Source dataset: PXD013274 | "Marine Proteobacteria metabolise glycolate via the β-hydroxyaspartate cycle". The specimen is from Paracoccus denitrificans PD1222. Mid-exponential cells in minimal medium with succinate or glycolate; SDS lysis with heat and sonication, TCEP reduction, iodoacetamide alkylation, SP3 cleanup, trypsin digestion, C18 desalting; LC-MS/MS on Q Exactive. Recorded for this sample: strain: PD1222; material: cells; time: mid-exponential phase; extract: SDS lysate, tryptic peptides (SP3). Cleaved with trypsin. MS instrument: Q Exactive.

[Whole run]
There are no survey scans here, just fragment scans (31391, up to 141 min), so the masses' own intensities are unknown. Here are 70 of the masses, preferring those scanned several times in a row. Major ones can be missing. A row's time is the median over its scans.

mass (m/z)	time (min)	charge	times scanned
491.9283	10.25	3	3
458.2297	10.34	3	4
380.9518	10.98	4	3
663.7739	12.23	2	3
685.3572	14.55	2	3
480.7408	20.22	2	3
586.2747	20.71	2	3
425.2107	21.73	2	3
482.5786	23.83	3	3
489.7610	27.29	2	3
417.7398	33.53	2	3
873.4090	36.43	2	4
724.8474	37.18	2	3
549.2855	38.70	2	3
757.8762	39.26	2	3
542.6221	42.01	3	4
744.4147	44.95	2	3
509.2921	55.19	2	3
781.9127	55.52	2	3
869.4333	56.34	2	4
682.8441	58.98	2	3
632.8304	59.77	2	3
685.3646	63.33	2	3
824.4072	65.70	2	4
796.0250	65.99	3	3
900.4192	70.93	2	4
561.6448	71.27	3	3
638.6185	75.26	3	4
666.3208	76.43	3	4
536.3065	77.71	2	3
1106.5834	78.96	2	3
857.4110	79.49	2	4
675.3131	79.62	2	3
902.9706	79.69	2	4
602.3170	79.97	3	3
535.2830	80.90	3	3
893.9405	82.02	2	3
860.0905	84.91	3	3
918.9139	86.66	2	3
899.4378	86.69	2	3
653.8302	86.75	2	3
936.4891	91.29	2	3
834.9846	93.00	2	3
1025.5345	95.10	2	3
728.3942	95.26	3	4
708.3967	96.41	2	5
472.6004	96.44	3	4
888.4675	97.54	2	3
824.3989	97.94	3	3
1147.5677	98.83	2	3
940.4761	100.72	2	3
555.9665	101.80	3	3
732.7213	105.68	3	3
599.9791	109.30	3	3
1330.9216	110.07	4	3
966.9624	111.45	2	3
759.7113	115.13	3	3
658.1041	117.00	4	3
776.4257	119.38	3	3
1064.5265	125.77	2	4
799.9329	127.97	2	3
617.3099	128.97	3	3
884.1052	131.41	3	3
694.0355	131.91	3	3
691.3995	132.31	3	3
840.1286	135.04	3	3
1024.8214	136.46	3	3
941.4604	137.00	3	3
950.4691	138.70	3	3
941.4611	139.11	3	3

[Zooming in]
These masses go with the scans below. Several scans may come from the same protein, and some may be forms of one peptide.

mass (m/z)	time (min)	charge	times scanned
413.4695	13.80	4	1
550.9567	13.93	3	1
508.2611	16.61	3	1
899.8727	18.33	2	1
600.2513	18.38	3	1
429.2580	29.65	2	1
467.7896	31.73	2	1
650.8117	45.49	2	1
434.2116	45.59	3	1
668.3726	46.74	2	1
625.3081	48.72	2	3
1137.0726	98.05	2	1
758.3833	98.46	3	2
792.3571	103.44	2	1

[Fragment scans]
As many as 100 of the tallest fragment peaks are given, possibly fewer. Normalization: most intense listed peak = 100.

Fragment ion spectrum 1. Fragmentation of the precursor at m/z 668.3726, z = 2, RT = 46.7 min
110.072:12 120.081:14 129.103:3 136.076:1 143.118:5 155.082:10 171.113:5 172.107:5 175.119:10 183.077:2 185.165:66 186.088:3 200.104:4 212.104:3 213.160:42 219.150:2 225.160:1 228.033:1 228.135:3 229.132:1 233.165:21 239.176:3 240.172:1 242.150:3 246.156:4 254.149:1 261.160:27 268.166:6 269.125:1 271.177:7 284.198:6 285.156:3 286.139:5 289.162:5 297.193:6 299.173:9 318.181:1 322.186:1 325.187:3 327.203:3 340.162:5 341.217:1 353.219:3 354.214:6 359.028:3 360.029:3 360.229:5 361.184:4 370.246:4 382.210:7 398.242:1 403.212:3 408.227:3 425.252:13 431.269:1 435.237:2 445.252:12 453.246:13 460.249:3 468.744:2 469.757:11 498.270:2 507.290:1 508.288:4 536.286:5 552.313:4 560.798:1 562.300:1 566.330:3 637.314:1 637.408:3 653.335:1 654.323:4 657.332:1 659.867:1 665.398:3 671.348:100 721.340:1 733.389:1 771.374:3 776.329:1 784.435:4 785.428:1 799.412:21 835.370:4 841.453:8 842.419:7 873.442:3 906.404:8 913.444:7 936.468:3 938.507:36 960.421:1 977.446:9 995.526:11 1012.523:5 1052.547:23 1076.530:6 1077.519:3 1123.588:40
Identified fragments:
- 671.348: y6
- 185.165: a2
- 213.160: b2
- 1123.588: y12
- 938.507: y9
- 1052.547: y11
- 445.252: y4
- 469.757: y9²⁺
- 995.526: y10
- 175.119: y1
- 155.082: internal-GP
- 841.453: y8
- 284.198: b3
- 268.166: internal-PGL
- 289.162: y2
- 171.113: internal-VA
- 286.139: internal-EGV
- 143.118: internal-VA-CO
- 370.246: a5
- 552.313: b7
- 784.435: y7
- 654.323: y6-NH3
- 285.156: internal-VAGG
- 212.104: internal-GGP
- 228.135: internal-VAG
- 186.088: internal-AGG
- 665.398: b8
- 325.187: internal-GPGL
- 637.408: a8
- 498.270: y10²⁺
- 269.125: internal-GGPG
- 398.242: b5
- 562.300: y12²⁺
- 659.867: precursor-NH3²⁺
- 341.217: b4
- 653.335: y6-H2O
Putative IDs: {"LVAGGPGLPEGVNR": "99%"}
Probably mixed in: LFVAANNM(ox)VGER, 2+, precursor 668.84. Ions: b2 261.160, b3 360.229, y3 361.184, b4 431.269, y4 460.249, y7 835.370, y9 977.446

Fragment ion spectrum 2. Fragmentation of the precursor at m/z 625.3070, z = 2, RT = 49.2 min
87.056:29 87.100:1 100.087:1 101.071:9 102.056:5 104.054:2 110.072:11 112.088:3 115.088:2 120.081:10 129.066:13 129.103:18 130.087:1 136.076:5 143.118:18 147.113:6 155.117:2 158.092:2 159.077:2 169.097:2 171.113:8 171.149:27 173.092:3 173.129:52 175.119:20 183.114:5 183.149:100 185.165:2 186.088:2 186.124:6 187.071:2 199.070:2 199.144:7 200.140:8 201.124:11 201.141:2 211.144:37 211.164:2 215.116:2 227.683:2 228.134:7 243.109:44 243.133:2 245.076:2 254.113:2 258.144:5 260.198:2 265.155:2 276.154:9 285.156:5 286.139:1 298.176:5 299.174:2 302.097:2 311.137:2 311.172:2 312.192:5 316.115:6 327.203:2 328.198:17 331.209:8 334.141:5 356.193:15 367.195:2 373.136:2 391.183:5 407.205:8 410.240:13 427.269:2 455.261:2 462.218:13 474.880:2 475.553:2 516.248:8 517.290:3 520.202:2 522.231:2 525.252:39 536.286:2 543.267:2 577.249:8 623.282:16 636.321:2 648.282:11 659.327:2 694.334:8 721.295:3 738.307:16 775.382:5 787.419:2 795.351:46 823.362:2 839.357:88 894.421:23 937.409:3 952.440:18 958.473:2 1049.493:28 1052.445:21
Identified fragments:
- 795.351: y7
- 243.109: b3
- 87.056: imm. N
- 894.421: y8
- 129.103: y1-H2O
- 328.198: a4
- 356.193: b4
- 129.066: b2
- 462.218: y4
- 648.282: y6
- 120.081: imm. F
- 101.071: a2
- 276.154: y2
- 577.249: y5
- 147.113: y1
- 316.115: internal-ADE
- 258.144: y2-H2O
- 102.056: imm. E
- 391.183: y3
- 334.141: internal-FAD
- 427.269: a5
- 373.136: internal-ADAD
- 455.261: b5
- 215.116: a3
- 327.203: internal-NLV
- 302.097: internal-DAD
- 299.174: internal-ANL
- 130.087: y1-NH3
Putative IDs: {"GANLVFADADEK": "99%"}
Probably mixed in: SLPITDTDMTR, 2+, precursor 625.31. Ions: y1 175.119, b2 201.124, b3 298.176, y3 407.205, y4 522.231, y5 623.282, y6 738.307, y7 839.357, y8 952.440, y9 1049.493

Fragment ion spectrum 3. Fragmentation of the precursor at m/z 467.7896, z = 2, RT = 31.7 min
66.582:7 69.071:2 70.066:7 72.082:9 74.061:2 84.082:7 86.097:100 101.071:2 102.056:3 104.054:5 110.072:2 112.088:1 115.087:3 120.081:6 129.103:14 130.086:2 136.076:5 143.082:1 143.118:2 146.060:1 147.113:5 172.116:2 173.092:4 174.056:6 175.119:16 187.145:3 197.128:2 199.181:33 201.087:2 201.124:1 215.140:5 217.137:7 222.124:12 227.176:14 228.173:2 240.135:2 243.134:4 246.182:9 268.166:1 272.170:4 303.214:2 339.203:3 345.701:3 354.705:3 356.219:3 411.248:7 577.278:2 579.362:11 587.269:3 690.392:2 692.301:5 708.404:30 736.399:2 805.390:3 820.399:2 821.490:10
Identified fragments:
- 86.097: imm. L/I
- 199.181: a2
- 708.404: y5
- 175.119: y1
- 227.176: b2
- 579.362: y4
- 821.490: y6
- 411.248: y6²⁺
- 84.082: imm. K-NH3
- 215.140: internal-LE-CO
- 136.076: imm. Y
- 243.134: internal-LE
- 345.701: y5-H2O²⁺
- 102.056: imm. E
- 354.705: y5²⁺
- 356.219: b3
- 690.392: y5-H2O
- 303.214: y2
- 112.088: imm. R-NH3
Putative IDs: {"ILEIYKR": "65%"}

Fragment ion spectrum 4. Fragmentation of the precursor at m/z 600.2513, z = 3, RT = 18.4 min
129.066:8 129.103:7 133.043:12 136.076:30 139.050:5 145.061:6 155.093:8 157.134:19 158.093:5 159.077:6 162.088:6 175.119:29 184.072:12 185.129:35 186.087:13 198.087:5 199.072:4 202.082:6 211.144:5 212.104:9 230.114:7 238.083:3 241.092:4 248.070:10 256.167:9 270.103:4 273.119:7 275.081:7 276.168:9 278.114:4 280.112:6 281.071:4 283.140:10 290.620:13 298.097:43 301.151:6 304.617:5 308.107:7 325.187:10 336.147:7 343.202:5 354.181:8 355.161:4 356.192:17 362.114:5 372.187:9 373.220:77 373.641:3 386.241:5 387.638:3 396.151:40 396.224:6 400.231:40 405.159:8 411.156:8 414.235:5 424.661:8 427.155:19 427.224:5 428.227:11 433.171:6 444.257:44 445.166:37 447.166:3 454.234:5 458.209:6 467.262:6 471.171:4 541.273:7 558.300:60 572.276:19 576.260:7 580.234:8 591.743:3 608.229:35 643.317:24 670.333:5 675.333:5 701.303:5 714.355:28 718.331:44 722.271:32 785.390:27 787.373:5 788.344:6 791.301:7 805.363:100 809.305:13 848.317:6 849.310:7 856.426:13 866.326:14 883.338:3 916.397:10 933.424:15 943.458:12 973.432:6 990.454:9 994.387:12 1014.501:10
Identified fragments:
- 805.363: y7
- 373.220: y3
- 558.300: y5
- 444.257: y4
- 718.331: y6
- 298.097: b2
- 396.151: b6-H2O²⁺
- 445.166: b3
- 608.229: b4
- 722.271: b5
- 136.076: imm. Y
- 175.119: y1
- 427.155: b3-H2O
- 356.192: y3-NH3
- 933.424: y8
- 866.326: b7
- 809.305: b6
- 186.087: internal-GQ
- 994.387: b8
- 133.043: imm. C(cam)
- 184.072: internal-NS-H2O
- 916.397: y8-NH3
- 283.140: internal-NAP
- 248.070: internal-SC(cam)
- 276.168: y2
- 405.159: b6²⁺
- 424.661: b7-H2O²⁺
- 580.234: a4
- 273.119: internal-SGQ
- 308.107: internal-C(cam)F
- 541.273: y5-NH3
- 791.301: b6-H2O
- 275.081: internal-C(cam)N
- 848.317: b7-H2O
- 145.061: internal-SG
- 280.112: internal-C(cam)F-CO
- 788.344: y7-NH3
- 458.209: y8-H2O²⁺
- 202.082: internal-NS
- 304.617: b4²⁺
- 701.303: y6-NH3
- 362.114: internal-SC(cam)N
- 158.093: y1-NH3
- 471.171: internal-C(cam)FY
- 270.103: a2
- 278.114: internal-YN
Putative IDs: {"HC(cam)FYNSGQSC(cam)NAPTR": "99%"}
Probably mixed in: LAASAAAAGDGPAR, 2+, precursor 599.81. Ions: b2 185.129, b3 256.167, y4 400.231, b5 414.235, y6 572.276, y7 643.317, y8 714.355, y9 785.390, y10 856.426, y11 943.458, y12 1014.501

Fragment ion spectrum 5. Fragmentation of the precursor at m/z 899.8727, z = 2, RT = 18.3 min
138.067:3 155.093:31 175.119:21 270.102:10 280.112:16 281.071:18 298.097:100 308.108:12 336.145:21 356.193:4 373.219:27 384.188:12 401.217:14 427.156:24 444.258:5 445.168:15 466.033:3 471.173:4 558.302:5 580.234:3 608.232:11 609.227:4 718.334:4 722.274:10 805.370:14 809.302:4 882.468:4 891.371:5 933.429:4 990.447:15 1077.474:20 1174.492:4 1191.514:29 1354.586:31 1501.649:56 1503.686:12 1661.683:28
The same neutral mass as scan 4, at another charge and at about the same time. Shared peaks include scan 4's b6, y1, y3, y4, y5, y6, y7 and y8.
Identified fragments:
- 298.097: b2
- 1501.649: y13
- 1354.586: y12
- 1191.514: y11
- 1661.683: y14
- 373.219: y3
- 427.156: b3-H2O
- 175.119: y1
- 1077.474: y10
- 280.112: internal-C(cam)F-CO
- 990.447: y9
- 445.168: b3
- 805.370: y7
- 384.188: internal-NAPT
- 308.108: internal-C(cam)F
- 608.232: b4
- 270.102: a2
- 722.274: b5
- 891.371: precursor-NH3²⁺
- 558.302: y5
- 444.258: y4
- 809.302: b6
- 471.173: internal-C(cam)FY
- 356.193: y3-NH3
- 933.429: y8
- 1174.492: y11-NH3
- 718.334: y6
- 580.234: a4
Putative IDs: {"HC(cam)FYNSGQSC(cam)NAPTR": "99%"}

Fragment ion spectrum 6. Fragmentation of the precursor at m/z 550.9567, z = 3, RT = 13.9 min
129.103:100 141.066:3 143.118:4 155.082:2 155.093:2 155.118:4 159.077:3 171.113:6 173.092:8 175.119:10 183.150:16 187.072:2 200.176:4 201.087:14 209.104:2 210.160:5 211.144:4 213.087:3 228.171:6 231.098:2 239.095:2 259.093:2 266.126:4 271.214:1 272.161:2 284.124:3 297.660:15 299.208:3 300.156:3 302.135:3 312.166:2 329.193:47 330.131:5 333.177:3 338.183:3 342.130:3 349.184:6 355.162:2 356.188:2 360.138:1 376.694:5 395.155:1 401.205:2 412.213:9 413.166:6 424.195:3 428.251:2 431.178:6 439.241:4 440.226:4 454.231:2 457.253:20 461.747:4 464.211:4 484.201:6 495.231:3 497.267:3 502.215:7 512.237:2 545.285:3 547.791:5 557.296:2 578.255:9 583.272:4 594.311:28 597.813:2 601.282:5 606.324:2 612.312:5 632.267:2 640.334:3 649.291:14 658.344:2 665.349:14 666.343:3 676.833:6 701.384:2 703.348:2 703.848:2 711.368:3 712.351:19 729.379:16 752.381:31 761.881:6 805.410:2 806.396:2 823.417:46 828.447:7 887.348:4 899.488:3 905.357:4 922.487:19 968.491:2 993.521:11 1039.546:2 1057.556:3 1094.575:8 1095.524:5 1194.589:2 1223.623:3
Identified fragments:
- 329.193: y3
- 823.417: y8
- 752.381: y7
- 594.311: y5
- 457.253: y4
- 712.351: y14²⁺
- 922.487: y9
- 729.379: b7
- 297.660: y5²⁺
- 201.087: internal-AE
- 665.349: y6
- 993.521: y10
- 175.119: y1
- 412.213: y8²⁺
- 173.092: internal-TA
- 1094.575: y11
- 828.447: b8
- 228.171: b2
- 676.833: y13²⁺
- 761.881: y15²⁺
- 171.113: internal-VA
- 431.178: internal-AEET
- 210.160: b2-H2O
- 330.131: internal-AEE
- 547.791: y11²⁺
- 612.312: y12²⁺
- 376.694: y7²⁺
- 143.118: internal-VA-CO
- 461.747: y9²⁺
- 211.144: b2-NH3
- 439.241: y4-H2O
- 440.226: y4-NH3
- 266.126: internal-HQ
- 200.176: a2
- 213.087: internal-ET-H2O
- 1223.623: y12
- 1057.556: b11
- 342.130: internal-EET-H2O
- 497.267: y10²⁺
- 159.077: internal-AS
- 711.368: b7-H2O
- 424.195: internal-SAHQ
- 284.124: internal-ETA-H2O
- 545.285: precursor-NH3³⁺
- 333.177: y6²⁺
- 141.066: internal-AS-H2O
- 302.135: internal-ETA
- 640.334: b6-H2O
- 299.208: b3
- 300.156: internal-VAE
- 899.488: b9
- 312.166: y3-NH3
- 658.344: b6
- 231.098: internal-ET
- 703.848: y14-H2O²⁺ 13C
- 806.396: y8-NH3
- 259.093: internal-EE
- 272.161: internal-TAV
- 703.348: y14-H2O²⁺
- 356.188: b7-H2O²⁺
- 557.296: b5
- 401.205: internal-ETAV
- 209.104: internal-AH
- 597.813: b12²⁺
- 1039.546: b11-H2O
- 428.251: b4
- 805.410: y8-H2O
- 701.384: a7
- 155.082: internal-PG
- 360.138: internal-EET
- 271.214: a3
Putative IDs: {"KVAEETAVASAHQPGR": "99%"}

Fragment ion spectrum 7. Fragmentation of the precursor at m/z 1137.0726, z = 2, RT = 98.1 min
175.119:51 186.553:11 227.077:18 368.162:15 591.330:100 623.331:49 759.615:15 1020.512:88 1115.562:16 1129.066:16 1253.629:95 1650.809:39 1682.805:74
Identified fragments:
- 591.330: y5
- 1253.629: b11
- 1020.512: y9
- 1682.805: b15
- 175.119: y1
- 623.331: b5
- 1650.809: y15
- 368.162: b3
Putative IDs: {"GYFVRPTVFADVTNDMTIAR": "90%"}

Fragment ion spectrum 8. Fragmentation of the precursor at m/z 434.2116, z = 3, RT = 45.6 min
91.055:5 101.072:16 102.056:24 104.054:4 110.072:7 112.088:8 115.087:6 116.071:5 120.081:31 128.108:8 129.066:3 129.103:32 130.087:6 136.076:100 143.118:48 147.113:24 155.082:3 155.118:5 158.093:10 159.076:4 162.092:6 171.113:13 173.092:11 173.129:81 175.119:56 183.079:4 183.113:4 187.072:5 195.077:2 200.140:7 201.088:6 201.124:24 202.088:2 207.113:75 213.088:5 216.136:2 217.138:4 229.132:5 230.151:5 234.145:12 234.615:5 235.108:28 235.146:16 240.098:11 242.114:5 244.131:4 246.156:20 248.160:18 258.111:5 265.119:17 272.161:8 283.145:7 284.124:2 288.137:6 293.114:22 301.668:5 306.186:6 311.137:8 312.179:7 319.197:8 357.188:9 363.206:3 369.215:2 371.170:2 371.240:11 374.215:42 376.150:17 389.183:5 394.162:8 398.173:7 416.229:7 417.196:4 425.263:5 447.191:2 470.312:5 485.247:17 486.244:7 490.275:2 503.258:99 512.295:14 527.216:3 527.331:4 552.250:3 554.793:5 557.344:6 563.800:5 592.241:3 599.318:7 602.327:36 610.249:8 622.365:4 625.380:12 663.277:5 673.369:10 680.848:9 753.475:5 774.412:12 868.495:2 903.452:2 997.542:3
Identified fragments:
- 136.076: imm. Y
- 503.258: y4
- 207.113: a2
- 175.119: y1
- 143.118: internal-AV-CO
- 374.215: y3
- 602.327: y5
- 120.081: imm. F
- 235.108: b2
- 102.056: imm. E
- 293.114: internal-YE
- 246.156: y2
- 376.150: internal-YET-H2O
- 265.119: internal-YE-CO
- 485.247: y4-H2O
- 101.072: imm. Q
- 171.113: internal-AV
- 774.412: y7
- 173.092: internal-TA
- 240.098: internal-EQ-H2O
- 673.369: y6
- 158.093: y1-NH3
- 357.188: y3-NH3
- 394.162: internal-YET
- 610.249: b5-H2O
- 311.137: internal-FY
- 112.088: imm. R-NH3
- 283.145: internal-FY-CO
- 398.173: b3
- 229.132: y2-NH3
- 301.668: y5²⁺
- 258.111: internal-EQ
- 527.216: b4
- 155.082: internal-TA-H2O
- 903.452: y8
Putative IDs: {"SFYETAVEQAR": "99%"}
Probably mixed in: TVAVYAEEDKLSLHR, 4+, precursor 433.48. Ions: b2 201.124, b3 272.161, y2 312.179, y3 425.263, y4 512.295, y5 625.380, y6 753.475, y8 997.542

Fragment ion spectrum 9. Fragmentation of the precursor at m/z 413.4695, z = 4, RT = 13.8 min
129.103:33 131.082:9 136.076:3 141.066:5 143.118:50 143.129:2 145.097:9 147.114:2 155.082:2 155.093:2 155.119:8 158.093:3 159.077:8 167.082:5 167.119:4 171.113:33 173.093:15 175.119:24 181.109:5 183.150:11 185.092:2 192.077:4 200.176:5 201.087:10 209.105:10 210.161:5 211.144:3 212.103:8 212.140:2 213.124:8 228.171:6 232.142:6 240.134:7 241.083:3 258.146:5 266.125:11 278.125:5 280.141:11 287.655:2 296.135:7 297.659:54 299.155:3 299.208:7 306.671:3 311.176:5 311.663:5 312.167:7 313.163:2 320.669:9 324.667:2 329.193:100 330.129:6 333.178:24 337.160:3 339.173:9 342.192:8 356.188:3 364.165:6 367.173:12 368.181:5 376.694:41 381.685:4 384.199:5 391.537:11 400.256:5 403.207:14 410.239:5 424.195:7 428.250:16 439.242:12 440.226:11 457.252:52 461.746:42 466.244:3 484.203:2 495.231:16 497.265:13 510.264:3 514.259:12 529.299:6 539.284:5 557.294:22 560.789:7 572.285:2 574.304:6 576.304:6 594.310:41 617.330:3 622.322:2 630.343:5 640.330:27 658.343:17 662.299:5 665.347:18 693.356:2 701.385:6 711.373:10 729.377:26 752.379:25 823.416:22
The same neutral mass as scan 6, in a different charge state and at about the same time. Shared peaks include that scan's y5²⁺, y6, y6²⁺, y7, y7²⁺, y8, y9²⁺ and y10²⁺.
Identified fragments:
- 329.193: y3
- 297.659: y5²⁺
- 457.252: y4
- 143.118: internal-VA-CO
- 461.746: y9²⁺
- 376.694: y7²⁺
- 594.310: y5
- 171.113: internal-VA
- 640.330: b6-H2O
- 729.377: b7
- 752.379: y7
- 175.119: y1
- 333.178: y6²⁺
- 557.294: b5
- 823.416: y8
- 665.347: y6
- 658.343: b6
- 428.250: b4
- 173.093: internal-TA
- 403.207: y8-H2O²⁺
- 497.265: y10²⁺
- 439.242: y4-H2O
- 367.173: internal-ASAH
- 266.125: internal-HQ
- 440.226: y4-NH3
- 209.105: internal-AH
- 711.373: b7-H2O
- 201.087: internal-AE
- 320.669: b6-H2O²⁺
- 145.097: internal-TA-CO
- 131.082: internal-AS-CO
- 159.077: internal-AS
- 240.134: internal-VAS-H2O
- 299.208: b3
- 296.135: internal-SAH
- 312.167: y3-NH3
- 424.195: internal-SAHQ
- 228.171: b2
- 701.385: a7
- 330.129: internal-AEE
- 529.299: a5
- 232.142: y2
- 539.284: b5-H2O
- 400.256: a4
- 410.239: b4-H2O
- 630.343: a6
- 210.161: b2-H2O
- 258.146: internal-VAS
- 278.125: internal-SAH-H2O
- 368.181: y7-NH3²⁺
- 141.066: internal-AS-H2O
- 200.176: a2
- 181.109: internal-AH-CO
- 337.160: internal-AHQ
- 158.093: y1-NH3
- 356.188: b7-H2O²⁺
- 211.144: b2-NH3
- 155.082: internal-PG
- 324.667: y6-NH3²⁺
Putative IDs: {"KVAEETAVASAHQPGR": "99%"}

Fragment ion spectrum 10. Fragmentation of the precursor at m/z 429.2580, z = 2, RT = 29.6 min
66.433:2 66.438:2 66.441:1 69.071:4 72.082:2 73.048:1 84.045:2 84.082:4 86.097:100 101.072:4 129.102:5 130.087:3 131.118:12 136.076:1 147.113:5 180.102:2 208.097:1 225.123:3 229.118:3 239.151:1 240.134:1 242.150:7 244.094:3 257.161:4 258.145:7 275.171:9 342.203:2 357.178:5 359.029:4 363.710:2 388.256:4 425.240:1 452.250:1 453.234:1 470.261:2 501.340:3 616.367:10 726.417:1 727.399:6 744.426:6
Identified fragments:
- 86.097: imm. L/I
- 616.367: y5
- 275.171: y2
- 258.145: y2-NH3
- 242.150: b2
- 727.399: y6-NH3
- 744.426: y6
- 129.102: y1-H2O
- 357.178: b3
- 147.113: y1
- 257.161: y2-H2O
- 388.256: y3
- 84.082: imm. K-NH3
- 101.072: imm. Q
- 225.123: b2-NH3
- 229.118: internal-DL
- 130.087: y1-NH3
- 501.340: y4
- 244.094: internal-QD
- 84.045: imm. Q-NH3
- 342.203: internal-DLI
- 470.261: b4
- 363.710: y6-H2O²⁺
- 453.234: b4-NH3
- 726.417: y6-H2O
- 452.250: b4-H2O
Putative IDs: {"IQDLIQK": "99%"}

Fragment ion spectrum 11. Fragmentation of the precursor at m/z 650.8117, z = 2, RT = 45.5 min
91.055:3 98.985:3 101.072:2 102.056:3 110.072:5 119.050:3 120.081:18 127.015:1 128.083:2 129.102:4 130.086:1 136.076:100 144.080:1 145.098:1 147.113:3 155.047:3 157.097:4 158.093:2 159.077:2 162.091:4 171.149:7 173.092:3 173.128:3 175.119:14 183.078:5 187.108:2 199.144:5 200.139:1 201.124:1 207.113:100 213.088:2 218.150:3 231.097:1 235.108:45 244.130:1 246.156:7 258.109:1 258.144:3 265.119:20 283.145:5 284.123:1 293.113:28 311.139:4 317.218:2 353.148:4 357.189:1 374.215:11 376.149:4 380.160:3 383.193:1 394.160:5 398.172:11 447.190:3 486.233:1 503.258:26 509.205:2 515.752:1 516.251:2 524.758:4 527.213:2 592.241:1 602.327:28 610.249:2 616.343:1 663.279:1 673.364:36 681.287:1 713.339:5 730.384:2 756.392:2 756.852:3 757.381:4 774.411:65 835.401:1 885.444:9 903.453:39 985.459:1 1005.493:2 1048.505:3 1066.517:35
Same neutral mass as scan 8, in a different charge state and at about the same time. Shared peaks include scan 8's y1, y2, y3, y4, y5, y6, y7 and y8.
Identified fragments:
- 136.076: imm. Y
- 207.113: a2
- 774.411: y7
- 235.108: b2
- 903.453: y8
- 673.364: y6
- 1066.517: y9
- 293.113: internal-YE
- 602.327: y5
- 503.258: y4
- 265.119: internal-YE-CO
- 120.081: imm. F
- 175.119: y1
- 374.215: y3
- 398.172: b3
- 885.444: y8-H2O
- 246.156: y2
- 283.145: internal-FY-CO
- 394.160: internal-YET
- 311.139: internal-FY
- 757.381: y7-NH3
- 524.758: y9-H2O²⁺
- 376.149: internal-YET-H2O
- 1048.505: y9-H2O
- 102.056: imm. E
- 173.092: internal-TA
- 380.160: b3-H2O
- 158.093: y1-NH3
- 610.249: b5-H2O
- 509.205: b4-H2O
- 527.213: b4
- 101.072: imm. Q
- 213.088: internal-ET-H2O
- 357.189: y3-NH3
- 486.233: y4-NH3
- 681.287: b6-H2O
- 231.097: internal-ET
- 258.109: internal-EQ
- 145.098: internal-TA-CO
Putative IDs: {"SFYETAVEQAR": "99%"}

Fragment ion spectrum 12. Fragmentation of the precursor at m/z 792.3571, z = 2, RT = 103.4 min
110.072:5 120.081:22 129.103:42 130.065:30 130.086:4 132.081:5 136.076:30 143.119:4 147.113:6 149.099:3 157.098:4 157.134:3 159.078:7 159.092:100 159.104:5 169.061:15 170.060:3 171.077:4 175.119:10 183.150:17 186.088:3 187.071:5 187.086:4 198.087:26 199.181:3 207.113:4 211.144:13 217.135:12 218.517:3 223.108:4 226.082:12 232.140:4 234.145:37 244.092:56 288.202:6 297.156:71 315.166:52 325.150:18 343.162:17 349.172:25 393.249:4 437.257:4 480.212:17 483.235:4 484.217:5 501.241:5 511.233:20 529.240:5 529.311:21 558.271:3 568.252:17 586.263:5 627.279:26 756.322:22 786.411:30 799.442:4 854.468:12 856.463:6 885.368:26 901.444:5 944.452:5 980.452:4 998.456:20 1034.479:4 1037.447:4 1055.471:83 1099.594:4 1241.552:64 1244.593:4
Identified fragments:
- 159.092: imm. W
- 1055.471: y9
- 1241.552: y10
- 244.092: b3
- 315.166: a4
- 129.103: y1-H2O
- 234.145: y2
- 885.368: y7
- 627.279: y5
- 349.172: y3
- 756.322: y6
- 120.081: imm. F
- 511.233: b5-H2O
- 998.456: y8
- 325.150: b4-H2O
- 480.212: y4
- 343.162: b4
- 568.252: b6-H2O
- 169.061: b2-H2O
- 226.082: b3-H2O
- 159.078: a2
- 147.113: y1
- 529.240: b5
- 187.071: b2
- 586.263: b6
- 130.086: y1-NH3
- 157.098: internal-GV
- 558.271: a6
Putative IDs: {"EGGVWGLEEFMDSK": "90%", "EGGVWGIEEFMDSK": "10%"}

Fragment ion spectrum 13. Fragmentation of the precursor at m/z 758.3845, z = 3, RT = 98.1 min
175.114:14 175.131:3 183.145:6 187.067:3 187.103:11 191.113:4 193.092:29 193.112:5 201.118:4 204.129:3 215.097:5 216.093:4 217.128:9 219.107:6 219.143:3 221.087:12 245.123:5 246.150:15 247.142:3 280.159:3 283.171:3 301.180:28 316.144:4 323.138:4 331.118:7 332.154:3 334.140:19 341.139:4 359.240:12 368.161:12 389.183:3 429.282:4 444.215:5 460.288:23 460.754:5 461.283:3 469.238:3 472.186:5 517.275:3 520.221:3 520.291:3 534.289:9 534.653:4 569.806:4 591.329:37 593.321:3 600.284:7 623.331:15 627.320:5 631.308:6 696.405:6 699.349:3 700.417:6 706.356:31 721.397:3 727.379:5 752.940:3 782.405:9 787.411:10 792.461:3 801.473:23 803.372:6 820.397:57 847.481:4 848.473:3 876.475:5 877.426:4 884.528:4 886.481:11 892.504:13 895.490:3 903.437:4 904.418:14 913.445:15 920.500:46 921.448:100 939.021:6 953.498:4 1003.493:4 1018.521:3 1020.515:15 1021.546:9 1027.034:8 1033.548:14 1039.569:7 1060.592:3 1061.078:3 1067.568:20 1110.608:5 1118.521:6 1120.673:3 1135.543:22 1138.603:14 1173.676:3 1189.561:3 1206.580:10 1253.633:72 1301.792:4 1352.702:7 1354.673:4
The same neutral mass as scan 7, in a different charge state and at about the same time. Shared peaks include scan 7's b3, b5, b11, y5 and y9.
Identified fragments:
- 921.448: y8
- 1253.633: b11
- 820.397: y7
- 920.500: b8
- 591.329: y5
- 706.356: y6
- 460.288: y4
- 1135.543: y10
- 1067.568: b9
- 334.140: internal-FAD
- 623.331: b5
- 1020.515: y9
- 1138.603: b10
- 904.418: y8-NH3
- 892.504: a8
- 368.161: b3
- 359.240: y3
- 1206.580: y11
- 534.289: b9²⁺
- 1027.034: y18²⁺
- 1352.702: b12
- 1039.569: a9
- 803.372: y7-NH3
- 1118.521: y10-NH3
- 631.308: internal-PTVFAD
- 627.320: b11²⁺
- 727.379: b13²⁺
- 1110.608: a10
- 460.754: b8²⁺
- 953.498: y17²⁺
- 903.437: y8-H2O
- 1003.493: y9-NH3
- 569.806: b10²⁺
- 1018.521: y18-NH3²⁺
- 1189.561: y11-NH3
Putative IDs: {"GYFVRPTVFADVTNDMTIAR": "99%"}

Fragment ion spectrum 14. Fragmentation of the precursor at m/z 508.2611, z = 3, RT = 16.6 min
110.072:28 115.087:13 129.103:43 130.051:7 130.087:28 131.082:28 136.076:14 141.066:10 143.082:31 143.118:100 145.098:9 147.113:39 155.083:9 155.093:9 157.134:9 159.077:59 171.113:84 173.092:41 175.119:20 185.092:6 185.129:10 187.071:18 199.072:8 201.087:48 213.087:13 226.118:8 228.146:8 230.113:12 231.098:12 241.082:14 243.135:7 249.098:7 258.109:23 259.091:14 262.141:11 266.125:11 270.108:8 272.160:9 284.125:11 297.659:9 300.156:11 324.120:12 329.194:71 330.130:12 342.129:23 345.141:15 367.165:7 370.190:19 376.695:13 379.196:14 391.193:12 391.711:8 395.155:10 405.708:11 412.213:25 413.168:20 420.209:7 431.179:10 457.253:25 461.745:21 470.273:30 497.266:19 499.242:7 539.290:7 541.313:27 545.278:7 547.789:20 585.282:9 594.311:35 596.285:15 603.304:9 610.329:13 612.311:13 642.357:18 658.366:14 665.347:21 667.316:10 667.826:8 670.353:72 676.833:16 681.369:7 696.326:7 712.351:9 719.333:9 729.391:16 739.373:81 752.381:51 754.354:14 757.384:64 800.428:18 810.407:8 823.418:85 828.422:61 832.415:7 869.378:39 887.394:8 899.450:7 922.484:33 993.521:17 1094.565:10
Compared with scan 6, this peptide measures about 128.09 Da lighter. The peaks in common include that scan's y9²⁺, y10, y10²⁺, y11, y11²⁺, y12²⁺, y13²⁺ and y14²⁺. Shifted by that mass: that scan's b4 to 300.156 (b3 here).
Identified fragments:
- 143.118: a2
- 823.418: y8
- 171.113: b2
- 329.194: y3
- 752.381: y7
- 594.311: y5
- 922.484: y9
- 110.072: imm. H
- 412.213: y8²⁺
- 457.253: y4
- 665.347: y6
- 461.745: y9²⁺
- 175.119: y1
- 547.789: y11²⁺
- 497.266: y10²⁺
- 993.521: y10
- 676.833: y13²⁺
- 612.311: y12²⁺
- 376.695: y7²⁺
- 330.130: internal-AEE
- 230.113: internal-ASA
- 300.156: b3
- 1094.565: y11
- 431.179: internal-AEET
- 272.160: a3
- 297.659: y5²⁺
- 712.351: y14²⁺
- 603.304: y12-H2O²⁺
- 667.826: y13-H2O²⁺
Putative IDs: {"VAEETAVASAHQPGR": "99%"}

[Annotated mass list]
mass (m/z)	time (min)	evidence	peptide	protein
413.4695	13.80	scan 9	KVAEETAVASAHQPGR	aldehyde dehydrogenase (NAD(+)) (A1B5P5)
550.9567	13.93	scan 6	KVAEETAVASAHQPGR	aldehyde dehydrogenase (NAD(+)) (A1B5P5)
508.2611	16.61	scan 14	VAEETAVASAHQPGR	aldehyde dehydrogenase (NAD(+)) (A1B5P5)
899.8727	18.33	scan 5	HC(cam)FYNSGQSC(cam)NAPTR	aldehyde dehydrogenase (NAD(+)) (A1B5P5)
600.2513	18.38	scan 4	HC(cam)FYNSGQSC(cam)NAPTR	aldehyde dehydrogenase (NAD(+)) (A1B5P5)
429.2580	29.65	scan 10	IQDLIQK	aldehyde dehydrogenase (NAD(+)) (A1B5P5)
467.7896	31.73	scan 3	ILEIYKR (uncertain)	aldehyde dehydrogenase (NAD(+)) (A1B5P5), if the peptide is right
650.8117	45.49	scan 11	SFYETAVEQAR	aldehyde dehydrogenase (NAD(+)) (A1B5P5)
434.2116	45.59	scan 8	SFYETAVEQAR	aldehyde dehydrogenase (NAD(+)) (A1B5P5)
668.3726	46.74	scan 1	LVAGGPGLPEGVNR	aldehyde dehydrogenase (NAD(+)) (A1B5P5)
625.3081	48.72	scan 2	GANLVFADADEK	aldehyde dehydrogenase (NAD(+)) (A1B5P5)
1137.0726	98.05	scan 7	GYFVRPTVFADVTNDMTIAR	aldehyde dehydrogenase (NAD(+)) (A1B5P5)
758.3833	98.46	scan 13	GYFVRPTVFADVTNDMTIAR	aldehyde dehydrogenase (NAD(+)) (A1B5P5)
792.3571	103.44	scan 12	EGGVWGLEEFMDSK	aldehyde dehydrogenase (NAD(+)) (A1B5P5)

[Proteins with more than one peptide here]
- Scans 1, 2, 4, 5, 6, 7, 8, 9, 10, 11, 12, 13 and 14: 9 peptides of aldehyde dehydrogenase (NAD(+)) (Pden_2755, A1B5P5). These scans cover residues 257-268, 276-290, 296-322, 336-342, 350-383 and 461-474 of its 483 residues. Scan 3 may belong here too.